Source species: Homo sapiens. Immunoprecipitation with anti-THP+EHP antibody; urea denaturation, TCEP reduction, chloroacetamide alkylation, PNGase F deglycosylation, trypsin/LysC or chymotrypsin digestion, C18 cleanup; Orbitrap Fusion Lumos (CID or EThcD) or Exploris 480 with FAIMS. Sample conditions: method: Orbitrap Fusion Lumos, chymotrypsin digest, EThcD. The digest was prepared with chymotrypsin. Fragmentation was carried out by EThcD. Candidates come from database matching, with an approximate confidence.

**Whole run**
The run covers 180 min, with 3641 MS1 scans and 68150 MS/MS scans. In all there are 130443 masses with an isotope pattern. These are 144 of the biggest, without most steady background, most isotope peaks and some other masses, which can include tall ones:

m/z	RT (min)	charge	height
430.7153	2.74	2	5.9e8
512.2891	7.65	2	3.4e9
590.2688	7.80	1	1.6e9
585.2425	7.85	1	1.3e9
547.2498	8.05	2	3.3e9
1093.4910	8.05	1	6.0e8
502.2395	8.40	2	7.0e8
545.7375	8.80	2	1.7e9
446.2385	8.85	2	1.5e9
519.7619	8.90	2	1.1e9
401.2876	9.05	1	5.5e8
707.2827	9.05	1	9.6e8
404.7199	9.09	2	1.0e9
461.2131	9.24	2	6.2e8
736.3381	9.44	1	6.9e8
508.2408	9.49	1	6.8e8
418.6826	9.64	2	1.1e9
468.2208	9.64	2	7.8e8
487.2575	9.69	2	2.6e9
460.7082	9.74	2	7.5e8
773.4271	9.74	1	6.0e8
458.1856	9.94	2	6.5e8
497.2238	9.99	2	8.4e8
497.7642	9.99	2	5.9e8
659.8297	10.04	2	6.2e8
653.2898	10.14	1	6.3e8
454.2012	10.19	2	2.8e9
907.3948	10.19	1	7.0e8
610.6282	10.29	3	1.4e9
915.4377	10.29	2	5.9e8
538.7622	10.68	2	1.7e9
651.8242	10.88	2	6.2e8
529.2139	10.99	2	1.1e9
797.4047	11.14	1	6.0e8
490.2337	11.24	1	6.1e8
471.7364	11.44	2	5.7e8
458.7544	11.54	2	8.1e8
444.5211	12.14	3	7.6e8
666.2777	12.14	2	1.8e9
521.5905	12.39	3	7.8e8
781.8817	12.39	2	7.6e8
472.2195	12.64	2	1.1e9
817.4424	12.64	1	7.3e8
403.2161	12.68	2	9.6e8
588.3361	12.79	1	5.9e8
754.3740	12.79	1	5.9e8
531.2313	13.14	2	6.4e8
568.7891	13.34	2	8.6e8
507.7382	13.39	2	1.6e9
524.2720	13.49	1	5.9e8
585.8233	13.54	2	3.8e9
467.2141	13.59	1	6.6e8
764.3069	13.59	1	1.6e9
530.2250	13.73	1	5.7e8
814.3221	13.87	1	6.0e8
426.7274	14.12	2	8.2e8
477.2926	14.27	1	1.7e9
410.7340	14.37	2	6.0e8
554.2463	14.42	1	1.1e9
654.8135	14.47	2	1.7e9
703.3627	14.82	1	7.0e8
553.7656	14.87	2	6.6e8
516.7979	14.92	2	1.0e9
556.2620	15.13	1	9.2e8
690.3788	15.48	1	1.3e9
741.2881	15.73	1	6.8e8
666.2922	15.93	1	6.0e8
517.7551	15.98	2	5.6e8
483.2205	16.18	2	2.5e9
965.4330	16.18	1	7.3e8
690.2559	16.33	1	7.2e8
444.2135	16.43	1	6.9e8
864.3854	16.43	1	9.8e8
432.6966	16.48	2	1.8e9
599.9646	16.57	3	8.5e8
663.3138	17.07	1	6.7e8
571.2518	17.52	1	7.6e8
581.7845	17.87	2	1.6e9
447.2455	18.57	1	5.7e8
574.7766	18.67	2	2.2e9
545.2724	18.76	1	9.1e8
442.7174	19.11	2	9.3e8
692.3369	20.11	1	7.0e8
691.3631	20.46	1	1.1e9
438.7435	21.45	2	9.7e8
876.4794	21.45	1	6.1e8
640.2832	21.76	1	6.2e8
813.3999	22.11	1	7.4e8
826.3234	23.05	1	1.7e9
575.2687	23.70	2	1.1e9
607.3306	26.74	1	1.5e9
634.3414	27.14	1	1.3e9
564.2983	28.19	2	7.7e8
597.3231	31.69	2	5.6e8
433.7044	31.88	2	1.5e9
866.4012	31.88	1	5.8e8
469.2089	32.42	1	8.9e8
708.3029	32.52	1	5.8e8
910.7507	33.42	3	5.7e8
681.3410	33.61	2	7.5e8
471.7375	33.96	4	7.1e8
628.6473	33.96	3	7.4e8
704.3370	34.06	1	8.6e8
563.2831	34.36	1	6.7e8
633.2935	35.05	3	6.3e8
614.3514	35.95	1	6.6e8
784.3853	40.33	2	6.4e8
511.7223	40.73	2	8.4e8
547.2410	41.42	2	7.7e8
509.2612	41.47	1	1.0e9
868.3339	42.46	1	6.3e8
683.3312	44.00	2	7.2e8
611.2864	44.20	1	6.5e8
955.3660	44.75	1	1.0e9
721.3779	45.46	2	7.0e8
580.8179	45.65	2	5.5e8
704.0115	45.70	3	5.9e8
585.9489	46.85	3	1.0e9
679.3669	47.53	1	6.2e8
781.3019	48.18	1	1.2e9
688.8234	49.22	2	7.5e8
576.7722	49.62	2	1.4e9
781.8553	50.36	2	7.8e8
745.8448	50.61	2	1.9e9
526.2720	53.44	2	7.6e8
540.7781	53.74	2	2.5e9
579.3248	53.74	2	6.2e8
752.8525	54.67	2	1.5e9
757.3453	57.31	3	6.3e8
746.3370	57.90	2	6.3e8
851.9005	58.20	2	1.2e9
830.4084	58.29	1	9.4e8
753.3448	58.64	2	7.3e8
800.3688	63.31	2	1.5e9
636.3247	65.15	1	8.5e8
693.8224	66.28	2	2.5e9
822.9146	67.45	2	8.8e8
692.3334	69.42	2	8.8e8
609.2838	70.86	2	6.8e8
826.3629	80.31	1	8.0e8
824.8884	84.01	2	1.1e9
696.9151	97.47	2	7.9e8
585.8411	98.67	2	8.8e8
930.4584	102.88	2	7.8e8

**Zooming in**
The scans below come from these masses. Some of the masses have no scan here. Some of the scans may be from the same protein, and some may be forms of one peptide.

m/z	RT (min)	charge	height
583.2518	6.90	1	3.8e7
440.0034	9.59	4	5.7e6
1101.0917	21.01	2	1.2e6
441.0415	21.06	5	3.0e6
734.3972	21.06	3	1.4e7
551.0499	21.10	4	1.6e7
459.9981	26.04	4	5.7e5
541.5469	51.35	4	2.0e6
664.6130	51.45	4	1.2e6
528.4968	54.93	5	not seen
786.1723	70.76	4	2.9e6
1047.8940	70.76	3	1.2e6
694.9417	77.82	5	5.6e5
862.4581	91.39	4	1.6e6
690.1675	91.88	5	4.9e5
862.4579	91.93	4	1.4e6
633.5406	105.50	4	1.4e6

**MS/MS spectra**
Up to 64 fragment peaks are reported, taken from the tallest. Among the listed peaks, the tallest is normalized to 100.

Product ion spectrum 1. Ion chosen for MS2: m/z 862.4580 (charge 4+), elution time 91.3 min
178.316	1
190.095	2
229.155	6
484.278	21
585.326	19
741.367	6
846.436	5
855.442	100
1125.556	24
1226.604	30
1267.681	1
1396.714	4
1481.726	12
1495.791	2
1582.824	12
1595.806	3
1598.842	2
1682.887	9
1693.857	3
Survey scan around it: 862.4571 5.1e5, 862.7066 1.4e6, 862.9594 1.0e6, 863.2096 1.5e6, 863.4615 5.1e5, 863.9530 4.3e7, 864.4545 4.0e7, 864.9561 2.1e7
Peaks accounted for: 1396.714 is y12
Best hit: NVEIDPEIQKVKSREREQIKSLNNQFASF (tentative)
Source protein: Keratin, type II cytoskeletal 1 (KRT1, P04264) (or a close relative), a common contaminant, if the peptide is right

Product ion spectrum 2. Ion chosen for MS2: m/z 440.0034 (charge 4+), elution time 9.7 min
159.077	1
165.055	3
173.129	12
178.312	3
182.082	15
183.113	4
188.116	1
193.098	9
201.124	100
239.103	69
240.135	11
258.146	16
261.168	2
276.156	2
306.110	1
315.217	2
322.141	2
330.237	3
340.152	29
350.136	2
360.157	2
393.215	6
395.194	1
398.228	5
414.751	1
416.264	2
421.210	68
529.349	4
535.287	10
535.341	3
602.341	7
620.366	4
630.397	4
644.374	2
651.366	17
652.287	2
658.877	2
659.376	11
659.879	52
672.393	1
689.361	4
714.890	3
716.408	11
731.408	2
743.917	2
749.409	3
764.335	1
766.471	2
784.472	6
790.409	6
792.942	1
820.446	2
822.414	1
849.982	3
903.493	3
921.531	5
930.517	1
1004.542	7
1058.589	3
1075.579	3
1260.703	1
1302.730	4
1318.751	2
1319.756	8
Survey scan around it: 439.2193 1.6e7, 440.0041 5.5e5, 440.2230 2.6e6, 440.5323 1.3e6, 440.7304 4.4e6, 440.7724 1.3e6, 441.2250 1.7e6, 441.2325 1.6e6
Peaks accounted for: 930.517 is z8 | 714.890 is z12²⁺ | 792.942 is z13²⁺ | 330.237 is c2 | 414.751 is c6²⁺ | 535.341 is c8²⁺ | 743.917 is c12²⁺
Best hit: RRRVDQLKSDQSRL (tentative)
Source protein: Keratin, type II cytoskeletal 1 (KRT1, P04264) (or a close relative), a common contaminant, if the peptide is right

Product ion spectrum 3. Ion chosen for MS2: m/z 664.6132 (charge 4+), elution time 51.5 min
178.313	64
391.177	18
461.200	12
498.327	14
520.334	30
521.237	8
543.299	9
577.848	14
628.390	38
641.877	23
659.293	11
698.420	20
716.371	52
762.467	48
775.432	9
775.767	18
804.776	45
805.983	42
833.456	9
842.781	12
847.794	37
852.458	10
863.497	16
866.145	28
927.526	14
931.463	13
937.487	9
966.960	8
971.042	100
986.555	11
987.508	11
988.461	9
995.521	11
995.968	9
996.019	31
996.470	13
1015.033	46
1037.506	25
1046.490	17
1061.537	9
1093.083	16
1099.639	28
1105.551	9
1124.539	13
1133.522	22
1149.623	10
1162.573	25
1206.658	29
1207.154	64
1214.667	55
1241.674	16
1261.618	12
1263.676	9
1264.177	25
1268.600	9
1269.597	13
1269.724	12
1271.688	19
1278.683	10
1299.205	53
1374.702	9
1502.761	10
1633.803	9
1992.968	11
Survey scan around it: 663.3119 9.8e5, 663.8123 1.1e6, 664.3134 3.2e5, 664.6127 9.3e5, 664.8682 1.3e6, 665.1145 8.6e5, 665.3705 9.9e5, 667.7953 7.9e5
Peaks accounted for: 1633.803 is y14 | 1214.667 is y20²⁺ | 1271.688 is y21²⁺ | 716.371 is z6 | 931.463 is z8 | 1046.490 is z9 | 1133.522 is z10 | 1261.618 is z11 | 1374.702 is z12 | 1502.761 is z13 | 1015.033 is z17²⁺ | 1093.083 is z18²⁺ | 1149.623 is z19²⁺ | 1263.676 is z21²⁺ | 842.781 is z21³⁺ | 628.390 is c5 | 520.334 is c8²⁺ | 577.848 is c9²⁺ | 641.877 is c10²⁺ | 698.420 is c11²⁺ | 762.467 is c12²⁺ | 805.983 is c13²⁺ | 863.497 is c14²⁺ | 927.526 is c15²⁺ | 971.042 is c16²⁺ | 775.767 is c19³⁺ | 1206.658 is c20²⁺ | 804.776 is c20³⁺ | 847.794 is c21³⁺ | 1207.154 is c20²⁺ 13C | 1264.177 is z21²⁺ 13C
Best hit: INNLRRRVDQLKSDQSRLDSEL (confident)
Source protein: Keratin, type II cytoskeletal 1 (KRT1, P04264) (or a close relative), a common contaminant

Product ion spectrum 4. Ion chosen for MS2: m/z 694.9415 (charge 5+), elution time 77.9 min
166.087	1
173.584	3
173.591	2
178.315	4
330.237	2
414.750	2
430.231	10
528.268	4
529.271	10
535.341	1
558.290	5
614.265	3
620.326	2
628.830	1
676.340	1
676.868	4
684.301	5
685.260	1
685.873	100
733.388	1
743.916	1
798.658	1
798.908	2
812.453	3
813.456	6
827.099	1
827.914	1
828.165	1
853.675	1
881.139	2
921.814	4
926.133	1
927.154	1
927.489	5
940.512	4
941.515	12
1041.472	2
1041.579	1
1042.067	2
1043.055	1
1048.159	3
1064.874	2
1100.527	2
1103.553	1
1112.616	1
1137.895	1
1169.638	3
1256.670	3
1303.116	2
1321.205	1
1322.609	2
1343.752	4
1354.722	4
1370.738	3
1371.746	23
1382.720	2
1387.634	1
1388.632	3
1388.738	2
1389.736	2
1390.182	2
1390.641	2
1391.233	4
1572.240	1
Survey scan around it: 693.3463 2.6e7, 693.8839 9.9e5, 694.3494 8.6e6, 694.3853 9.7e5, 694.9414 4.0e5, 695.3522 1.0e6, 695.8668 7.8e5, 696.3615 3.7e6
Peaks accounted for: 1322.609 is z22²⁺ | 1048.159 is z26³⁺ | 813.456 is b13²⁺ | 330.237 is c2 | 414.750 is c6²⁺ | 535.341 is c8²⁺ | 743.916 is c12²⁺
Best hit: RRRVDQLKSDQSRLDSELKNM[+15.9949]QDMVEDY (doubtful) / RRRVDQLKSDQSRLDSELKNMQDM[+15.9949]VEDY (doubtful)
The fragments leave the site open.
Source protein: Keratin, type II cytoskeletal 1 (KRT1, P04264) (or a close relative), a common contaminant, if the peptide is right

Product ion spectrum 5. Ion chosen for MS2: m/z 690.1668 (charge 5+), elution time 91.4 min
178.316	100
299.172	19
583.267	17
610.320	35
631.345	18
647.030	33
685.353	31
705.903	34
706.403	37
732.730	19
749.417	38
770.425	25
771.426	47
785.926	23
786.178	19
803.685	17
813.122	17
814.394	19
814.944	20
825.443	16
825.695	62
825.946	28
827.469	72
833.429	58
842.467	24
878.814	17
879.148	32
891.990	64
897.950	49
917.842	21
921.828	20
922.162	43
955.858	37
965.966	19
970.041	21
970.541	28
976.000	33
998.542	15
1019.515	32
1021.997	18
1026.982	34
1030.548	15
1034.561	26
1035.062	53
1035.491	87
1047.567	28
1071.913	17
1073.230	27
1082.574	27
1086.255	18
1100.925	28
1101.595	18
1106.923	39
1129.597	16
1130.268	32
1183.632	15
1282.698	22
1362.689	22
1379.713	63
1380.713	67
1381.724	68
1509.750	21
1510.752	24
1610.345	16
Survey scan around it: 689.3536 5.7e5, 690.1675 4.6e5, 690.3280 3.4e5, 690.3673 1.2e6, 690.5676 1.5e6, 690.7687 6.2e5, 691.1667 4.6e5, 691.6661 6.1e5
Peaks accounted for: 583.267 is z5 | 1380.713 is z12 | 1509.750 is z13 | 833.429 is z14²⁺ | 897.950 is z15²⁺ | 976.000 is z16²⁺ | 1019.515 is z17²⁺ | 878.814 is z22³⁺ | 921.828 is z23³⁺ | 1073.230 is z27³⁺ | 685.353 is c6 | 814.394 is c7 | 1183.632 is c10 | 1282.698 is c11 | 705.903 is c12²⁺ | 749.417 is c13²⁺ | 827.469 is c14²⁺ | 891.990 is c15²⁺ | 970.041 is c16²⁺ | 647.030 is c16³⁺ | 1034.561 is c17²⁺ | 732.730 is c18³⁺ | 770.425 is c19³⁺ | 813.122 is c20³⁺ | 917.842 is c23³⁺ | 955.858 is c24³⁺ | 998.542 is c25³⁺ | 1047.567 is c26³⁺ | 1082.574 is y18-H2O²⁺ | 1381.724 is y23-NH3²⁺ | 1510.752 is z13+H | 706.403 is c12²⁺ 13C | 879.148 is z22³⁺ 13C | 922.162 is z23³⁺ 13C | 970.541 is c16²⁺ 13C | 1035.062 is c17²⁺ 13C
Best hit: NVEIDPEIQKVKSREREQIKSLNNQFASF (confident)
Source protein: Keratin, type II cytoskeletal 1 (KRT1, P04264) (or a close relative), a common contaminant

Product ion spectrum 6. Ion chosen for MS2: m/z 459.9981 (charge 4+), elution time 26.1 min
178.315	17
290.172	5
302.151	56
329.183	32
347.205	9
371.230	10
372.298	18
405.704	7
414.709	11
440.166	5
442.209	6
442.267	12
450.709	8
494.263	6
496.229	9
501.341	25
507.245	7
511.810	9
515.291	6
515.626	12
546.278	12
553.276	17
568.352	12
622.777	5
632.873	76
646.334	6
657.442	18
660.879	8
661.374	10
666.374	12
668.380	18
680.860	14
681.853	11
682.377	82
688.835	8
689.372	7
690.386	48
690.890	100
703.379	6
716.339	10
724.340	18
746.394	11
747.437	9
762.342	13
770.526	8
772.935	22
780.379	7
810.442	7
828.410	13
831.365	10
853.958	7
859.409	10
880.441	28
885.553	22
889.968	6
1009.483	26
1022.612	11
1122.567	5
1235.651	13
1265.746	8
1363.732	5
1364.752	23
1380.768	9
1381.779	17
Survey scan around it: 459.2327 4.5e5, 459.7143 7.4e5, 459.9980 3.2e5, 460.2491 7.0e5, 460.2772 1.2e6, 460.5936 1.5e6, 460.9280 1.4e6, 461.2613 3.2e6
Peaks accounted for: 507.245 is z5 | 546.278 is z12²⁺ | 646.334 is z14²⁺ | 746.394 is z16²⁺ | 810.442 is z17²⁺ | 853.958 is z18²⁺ | 347.205 is c4 | 747.437 is c8 | 666.374 is c15²⁺ | 772.935 is c17²⁺ | 515.626 is c17³⁺
Best hit: GGSKSISISVARGGGRGSGF (fairly confident)
Source protein: Keratin, type II cytoskeletal 1 (KRT1, P04264) (or a close relative), a common contaminant

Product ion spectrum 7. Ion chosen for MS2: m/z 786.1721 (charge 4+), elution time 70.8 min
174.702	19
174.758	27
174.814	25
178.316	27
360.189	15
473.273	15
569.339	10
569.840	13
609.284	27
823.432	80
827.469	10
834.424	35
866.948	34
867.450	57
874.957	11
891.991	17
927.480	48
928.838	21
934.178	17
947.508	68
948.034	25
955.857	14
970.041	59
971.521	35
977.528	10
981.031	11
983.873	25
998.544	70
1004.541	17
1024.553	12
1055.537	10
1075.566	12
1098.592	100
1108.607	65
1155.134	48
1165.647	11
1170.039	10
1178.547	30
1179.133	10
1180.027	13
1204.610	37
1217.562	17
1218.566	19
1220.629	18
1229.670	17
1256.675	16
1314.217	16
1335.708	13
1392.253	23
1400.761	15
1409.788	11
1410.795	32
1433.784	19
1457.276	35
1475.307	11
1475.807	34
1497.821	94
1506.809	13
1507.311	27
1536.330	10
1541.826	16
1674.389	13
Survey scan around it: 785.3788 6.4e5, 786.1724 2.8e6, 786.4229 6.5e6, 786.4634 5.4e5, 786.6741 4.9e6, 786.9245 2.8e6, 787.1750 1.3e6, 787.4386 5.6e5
Compared with scan 5, the neutral mass is about 305.14 Da lighter. Recurring here: scan 5's c14²⁺, c15²⁺, c16²⁺, c24³⁺ and c25³⁺. Shifted by that mass, divided by the ion's charge: scan 5's z12 to 1075.566 (z9 here), z13 to 1204.610 (z10 here), z16²⁺ to 823.432 (z13²⁺ here), z17²⁺ to 866.948 (z14²⁺ here), z27³⁺ to 971.521 (z24³⁺ here).
Peaks accounted for: 1220.629 is y10 | 874.957 is y14²⁺ | 834.424 is z7 | 947.508 is z8 | 1075.566 is z9 | 1204.610 is z10 | 823.432 is z13²⁺ | 866.948 is z14²⁺ | 1108.607 is z18²⁺ | 1229.670 is z20²⁺ | 1335.708 is z22²⁺ | 1392.253 is z23²⁺ | 971.521 is z24³⁺ | 1004.541 is z25³⁺ | 360.189 is c3 | 473.273 is c4 | 927.480 is c8 | 1055.537 is c9 | 1410.795 is c12 | 1497.821 is c13 | 827.469 is c14²⁺ | 891.991 is c15²⁺ | 970.041 is c16²⁺ | 1098.592 is c18²⁺ | 1155.134 is c19²⁺ | 955.857 is c24³⁺ | 998.544 is c25³⁺ | 1409.788 is c12-H | 867.450 is z14²⁺ 13C
Best hit: NVEIDPEIQKVKSREREQIKSLNNQF (confident)
Source protein: Keratin, type II cytoskeletal 1 (KRT1, P04264) (or a close relative), a common contaminant

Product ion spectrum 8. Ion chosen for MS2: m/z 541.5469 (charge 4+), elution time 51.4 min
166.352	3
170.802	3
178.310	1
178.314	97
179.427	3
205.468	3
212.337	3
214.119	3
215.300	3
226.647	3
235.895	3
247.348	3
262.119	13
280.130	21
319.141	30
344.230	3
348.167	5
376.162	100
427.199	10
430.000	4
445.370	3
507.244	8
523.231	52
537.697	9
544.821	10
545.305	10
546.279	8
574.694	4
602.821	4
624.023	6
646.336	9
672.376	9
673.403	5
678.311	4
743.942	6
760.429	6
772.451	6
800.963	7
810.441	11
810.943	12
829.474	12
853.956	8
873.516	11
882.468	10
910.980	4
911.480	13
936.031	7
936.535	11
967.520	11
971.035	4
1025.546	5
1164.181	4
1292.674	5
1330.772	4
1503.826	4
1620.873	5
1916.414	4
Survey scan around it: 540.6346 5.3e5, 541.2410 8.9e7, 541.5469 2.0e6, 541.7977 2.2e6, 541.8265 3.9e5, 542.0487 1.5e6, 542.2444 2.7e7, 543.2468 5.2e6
Against scan 6, the neutral mass is about 326.20 Da heavier. Recurring here: that scan's z5, z12²⁺, z14²⁺, z17²⁺ and z18²⁺. Moved by the same mass, divided by the ion's charge: scan 6's c4 to 673.403 (c7 here), c15²⁺ to 829.474 (c18²⁺ here), c17²⁺ to 936.031 (c20²⁺ here).
Peaks accounted for: 507.244 is z5 | 678.311 is z8 | 546.279 is z12²⁺ | 602.821 is z13²⁺ | 646.336 is z14²⁺ | 810.441 is z17²⁺ | 853.956 is z18²⁺ | 882.468 is z19²⁺ | 910.980 is z20²⁺ | 967.520 is z21²⁺ | 214.119 is b2 | 971.035 is b21²⁺ | 344.230 is c3 | 545.305 is c6 | 673.403 is c7 | 760.429 is c8 | 873.516 is c9 | 1330.772 is c14 | 743.942 is c15²⁺ | 772.451 is c16²⁺ | 800.963 is c17²⁺ | 829.474 is c18²⁺ | 936.031 is c20²⁺ | 672.376 is c22³⁺ | 1292.674 is z14+H | 810.943 is z17²⁺ 13C | 936.535 is c20²⁺ 13C
Best hit: VNLGGSKSISISVARGGGRGSGF (confident)
Source protein: Keratin, type II cytoskeletal 1 (KRT1, P04264) (or a close relative), a common contaminant

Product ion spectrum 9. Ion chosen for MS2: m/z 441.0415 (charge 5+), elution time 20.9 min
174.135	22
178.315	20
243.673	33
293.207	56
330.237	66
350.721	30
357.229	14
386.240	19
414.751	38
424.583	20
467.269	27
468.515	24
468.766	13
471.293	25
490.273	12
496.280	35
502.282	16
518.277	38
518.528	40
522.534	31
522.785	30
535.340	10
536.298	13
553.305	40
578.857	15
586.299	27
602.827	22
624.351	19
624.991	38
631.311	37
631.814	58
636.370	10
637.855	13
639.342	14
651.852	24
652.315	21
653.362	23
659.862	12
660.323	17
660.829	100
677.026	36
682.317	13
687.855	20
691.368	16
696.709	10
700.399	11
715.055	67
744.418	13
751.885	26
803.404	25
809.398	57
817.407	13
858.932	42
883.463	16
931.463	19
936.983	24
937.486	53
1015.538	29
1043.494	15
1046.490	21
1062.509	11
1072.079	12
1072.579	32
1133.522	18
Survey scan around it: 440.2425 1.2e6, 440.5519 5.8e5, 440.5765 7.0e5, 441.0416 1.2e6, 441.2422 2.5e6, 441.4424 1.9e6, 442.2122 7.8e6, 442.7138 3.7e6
Compared with scan 3, the neutral mass is about 454.25 Da lighter. The peaks in common include scan 3's z8, z9 and z10. Shifted by that mass, divided by the ion's charge: scan 3's c5 to 174.135 (c1 here), c8²⁺ to 293.207 (c4²⁺ here), c9²⁺ to 350.721 (c5²⁺ here), c10²⁺ to 414.751 (c6²⁺ here), c11²⁺ to 471.293 (c7²⁺ here).
Peaks accounted for: 1062.509 is y9 | 817.407 is y14²⁺ | 803.404 is z7 | 931.463 is z8 | 1046.490 is z9 | 1133.522 is z10 | 631.311 is z11²⁺ | 687.855 is z12²⁺ | 751.885 is z13²⁺ | 809.398 is z14²⁺ | 858.932 is z15²⁺ | 936.983 is z16²⁺ | 624.991 is z16³⁺ | 677.026 is z17³⁺ | 174.135 is c1 | 330.237 is c2 | 243.673 is c3²⁺ | 293.207 is c4²⁺ | 350.721 is c5²⁺ | 414.751 is c6²⁺ | 471.293 is c7²⁺ | 535.340 is c8²⁺ | 357.229 is c8³⁺ | 578.857 is c9²⁺ | 386.240 is c9³⁺ | 636.370 is c10²⁺ | 424.583 is c10³⁺ | 700.399 is c11²⁺ | 467.269 is c11³⁺ | 496.280 is c12³⁺ | 624.351 is c15³⁺ | 653.362 is c16³⁺ | 937.486 is z16²⁺ 13C
Best hit: RRRVDQLKSDQSRLDSEL (confident)
Source protein: Keratin, type II cytoskeletal 1 (KRT1, P04264) (or a close relative), a common contaminant

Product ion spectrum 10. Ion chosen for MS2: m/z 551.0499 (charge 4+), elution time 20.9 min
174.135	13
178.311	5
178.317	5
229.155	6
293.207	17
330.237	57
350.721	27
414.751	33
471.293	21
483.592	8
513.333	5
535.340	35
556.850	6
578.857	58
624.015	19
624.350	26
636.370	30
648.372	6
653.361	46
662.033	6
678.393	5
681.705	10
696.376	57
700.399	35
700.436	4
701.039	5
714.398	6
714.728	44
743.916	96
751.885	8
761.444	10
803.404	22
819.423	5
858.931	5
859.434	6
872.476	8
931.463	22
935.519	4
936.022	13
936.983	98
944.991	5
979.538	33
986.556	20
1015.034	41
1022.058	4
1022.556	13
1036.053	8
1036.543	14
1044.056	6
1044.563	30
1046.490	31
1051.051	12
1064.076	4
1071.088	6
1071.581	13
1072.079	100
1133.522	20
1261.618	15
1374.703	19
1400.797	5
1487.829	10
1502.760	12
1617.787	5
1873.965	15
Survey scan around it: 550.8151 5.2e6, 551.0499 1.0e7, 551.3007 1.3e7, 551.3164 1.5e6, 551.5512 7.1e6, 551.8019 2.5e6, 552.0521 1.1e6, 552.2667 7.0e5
The same neutral mass as scan 9, in a different charge state and at about the same time. Shared peaks include that scan's c16³⁺, z7, z8, z9, z10, z13²⁺, z15²⁺ and z16²⁺.
Peaks accounted for: 819.423 is y7 | 944.991 is y16²⁺ | 803.404 is z7 | 931.463 is z8 | 1046.490 is z9 | 1133.522 is z10 | 1261.618 is z11 | 1374.703 is z12 | 1502.760 is z13 | 751.885 is z13²⁺ | 1617.787 is z14 | 858.931 is z15²⁺ | 936.983 is z16²⁺ | 1015.034 is z17²⁺ | 174.135 is c1 | 330.237 is c2 | 293.207 is c4²⁺ | 700.436 is c5 | 350.721 is c5²⁺ | 414.751 is c6²⁺ | 471.293 is c7²⁺ | 535.340 is c8²⁺ | 578.857 is c9²⁺ | 636.370 is c10²⁺ | 700.399 is c11²⁺ | 743.916 is c12²⁺ | 936.022 is c15²⁺ | 624.350 is c15³⁺ | 979.538 is c16²⁺ | 653.361 is c16³⁺ | 1044.056 is c17²⁺ | 696.376 is c17³⁺ | 1873.965 is z16+H | 859.434 is z15²⁺ 13C
Best hit: RRRVDQLKSDQSRLDSEL (confident)
Source protein: Keratin, type II cytoskeletal 1 (KRT1, P04264) (or a close relative), a common contaminant

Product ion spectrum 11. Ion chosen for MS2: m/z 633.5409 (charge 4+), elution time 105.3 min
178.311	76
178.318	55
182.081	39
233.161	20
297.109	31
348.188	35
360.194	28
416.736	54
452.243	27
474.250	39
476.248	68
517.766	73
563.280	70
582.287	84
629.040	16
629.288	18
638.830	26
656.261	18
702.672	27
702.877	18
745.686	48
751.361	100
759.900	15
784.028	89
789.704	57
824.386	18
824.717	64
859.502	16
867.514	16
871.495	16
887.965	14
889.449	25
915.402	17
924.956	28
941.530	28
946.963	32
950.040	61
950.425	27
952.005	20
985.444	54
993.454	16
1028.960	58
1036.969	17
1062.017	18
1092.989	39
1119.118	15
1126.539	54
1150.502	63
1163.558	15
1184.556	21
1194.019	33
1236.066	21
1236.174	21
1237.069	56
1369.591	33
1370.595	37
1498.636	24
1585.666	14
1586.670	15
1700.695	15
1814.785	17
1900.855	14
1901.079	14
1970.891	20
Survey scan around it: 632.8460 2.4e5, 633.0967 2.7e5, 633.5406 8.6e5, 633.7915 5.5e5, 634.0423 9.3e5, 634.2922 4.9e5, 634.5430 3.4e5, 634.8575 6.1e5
Peaks accounted for: 182.081 is y1 | 297.109 is y2 | 656.261 is y5 | 915.402 is y15²⁺ | 993.454 is y16²⁺ | 1036.969 is y17²⁺ | 1369.591 is z11 | 1498.636 is z12 | 1585.666 is z13 | 1700.695 is z14 | 985.444 is z16²⁺ | 1028.960 is z17²⁺ | 1092.989 is z18²⁺ | 1150.502 is z19²⁺ | 1194.019 is z20²⁺ | 702.672 is b18³⁺ | 745.686 is b19³⁺ | 784.028 is b20³⁺ | 233.161 is c2 | 348.188 is c3 | 476.248 is c4 | 563.280 is c5 | 360.194 is c6²⁺ | 416.736 is c7²⁺ | 474.250 is c8²⁺ | 517.766 is c9²⁺ | 1163.558 is c10 | 582.287 is c10²⁺ | 638.830 is c11²⁺ | 702.877 is c12²⁺ | 759.900 is c13²⁺ | 889.449 is c15²⁺ | 946.963 is c16²⁺ | 1062.017 is c18²⁺ | 1126.539 is c19²⁺ | 751.361 is c19³⁺ | 789.704 is c20³⁺ | 1370.595 is z11+H | 1586.670 is z13+H | 1814.785 is z15+H | 1970.891 is z16+H | 629.040 is precursor-H2O⁴⁺ | 629.288 is precursor-NH3⁴⁺
Best hit: KSDQSRLDSELKNMQDMVEDY (confident)
Source protein: Keratin, type II cytoskeletal 1 (KRT1, P04264) (or a close relative), a common contaminant

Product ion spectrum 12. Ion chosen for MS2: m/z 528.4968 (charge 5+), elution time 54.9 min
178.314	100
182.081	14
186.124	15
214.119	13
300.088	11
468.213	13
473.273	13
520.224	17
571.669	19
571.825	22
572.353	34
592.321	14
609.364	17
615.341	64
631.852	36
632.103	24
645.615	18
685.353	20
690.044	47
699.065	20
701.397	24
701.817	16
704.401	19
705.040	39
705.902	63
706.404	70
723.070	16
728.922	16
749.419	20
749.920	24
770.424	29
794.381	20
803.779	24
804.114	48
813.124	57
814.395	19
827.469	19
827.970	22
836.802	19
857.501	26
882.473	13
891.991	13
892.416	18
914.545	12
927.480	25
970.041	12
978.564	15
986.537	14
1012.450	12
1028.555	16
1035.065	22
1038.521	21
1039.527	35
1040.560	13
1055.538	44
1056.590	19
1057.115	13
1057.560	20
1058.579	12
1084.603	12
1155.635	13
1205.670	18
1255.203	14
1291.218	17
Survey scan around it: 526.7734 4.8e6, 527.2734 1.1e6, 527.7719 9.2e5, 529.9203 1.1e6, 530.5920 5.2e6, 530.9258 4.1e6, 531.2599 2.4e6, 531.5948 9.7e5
Relative to scan 7, this peptide measures about 503.21 Da lighter. Recurring here: scan 7's c4, c8, c9, c14²⁺, c15²⁺ and c16²⁺. Moved by the same mass, divided by the ion's charge: scan 7's z9 to 572.353 (z5 here), z10 to 701.397 (z6 here), z13²⁺ to 571.825 (z9²⁺ here), z14²⁺ to 615.341 (z10²⁺ here), z24³⁺ to 803.779 (z20³⁺ here).
Peaks accounted for: 572.353 is z5 | 701.397 is z6 | 857.501 is z7 | 986.537 is z8 | 571.825 is z9²⁺ | 615.341 is z10²⁺ | 728.922 is z12²⁺ | 571.669 is z14³⁺ | 609.364 is z15³⁺ | 723.070 is z18³⁺ | 803.779 is z20³⁺ | 836.802 is z21³⁺ | 214.119 is b2 | 1038.521 is b9 | 473.273 is c4 | 685.353 is c6 | 814.395 is c7 | 927.480 is c8 | 1055.538 is c9 | 592.321 is c10²⁺ | 705.902 is c12²⁺ | 749.419 is c13²⁺ | 827.469 is c14²⁺ | 891.991 is c15²⁺ | 970.041 is c16²⁺ | 690.044 is c17³⁺ | 770.424 is c19³⁺ | 813.124 is c20³⁺ | 186.124 is a2 | 706.404 is c12²⁺ 13C | 749.920 is c13²⁺ 13C | 804.114 is z20³⁺ 13C | 827.970 is c14²⁺ 13C
Best hit: NVEIDPEIQKVKSREREQIKSL (confident)
Source protein: Keratin, type II cytoskeletal 1 (KRT1, P04264) (or a close relative), a common contaminant

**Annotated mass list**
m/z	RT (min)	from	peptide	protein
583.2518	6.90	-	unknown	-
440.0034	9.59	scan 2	RRRVDQLKSDQSRL (only a guess)	KRT1 (or a close relative), a contaminant, if the peptide is right
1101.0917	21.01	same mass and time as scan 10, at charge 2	RRRVDQLKSDQSRLDSEL	KRT1 (or a close relative), a contaminant
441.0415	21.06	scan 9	RRRVDQLKSDQSRLDSEL	KRT1 (or a close relative), a contaminant
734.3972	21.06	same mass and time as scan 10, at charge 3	RRRVDQLKSDQSRLDSEL	KRT1 (or a close relative), a contaminant
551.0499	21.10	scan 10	RRRVDQLKSDQSRLDSEL	KRT1 (or a close relative), a contaminant
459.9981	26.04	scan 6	GGSKSISISVARGGGRGSGF	KRT1 (or a close relative), a contaminant
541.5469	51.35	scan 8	VNLGGSKSISISVARGGGRGSGF	KRT1 (or a close relative), a contaminant
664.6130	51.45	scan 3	INNLRRRVDQLKSDQSRLDSEL	KRT1 (or a close relative), a contaminant
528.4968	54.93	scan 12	NVEIDPEIQKVKSREREQIKSL	KRT1 (or a close relative), a contaminant
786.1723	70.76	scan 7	NVEIDPEIQKVKSREREQIKSLNNQF	KRT1 (or a close relative), a contaminant
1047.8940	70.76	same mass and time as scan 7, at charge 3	NVEIDPEIQKVKSREREQIKSLNNQF	KRT1 (or a close relative), a contaminant
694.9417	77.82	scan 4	RRRVDQLKSDQSRLDSELKNM[+15.9949]QDMVEDY (only a guess)	KRT1 (or a close relative), a contaminant, if the peptide is right
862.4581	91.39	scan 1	NVEIDPEIQKVKSREREQIKSLNNQFASF (uncertain)	KRT1 (or a close relative), a contaminant, if the peptide is right
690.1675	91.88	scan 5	NVEIDPEIQKVKSREREQIKSLNNQFASF	KRT1 (or a close relative), a contaminant
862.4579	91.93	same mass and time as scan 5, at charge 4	NVEIDPEIQKVKSREREQIKSLNNQFASF	KRT1 (or a close relative), a contaminant
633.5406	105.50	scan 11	KSDQSRLDSELKNMQDMVEDY	KRT1 (or a close relative), a contaminant

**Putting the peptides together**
- Scans 3, 5, 6, 7, 8, 9, 10, 11 and 12: 8 peptides of Keratin, type II cytoskeletal 1 (KRT1, P04264), a common contaminant. These scans cover residues 68-90, 166-194 and 235-266 of its 644 residues. Scans 1, 2 and 4 may belong here too.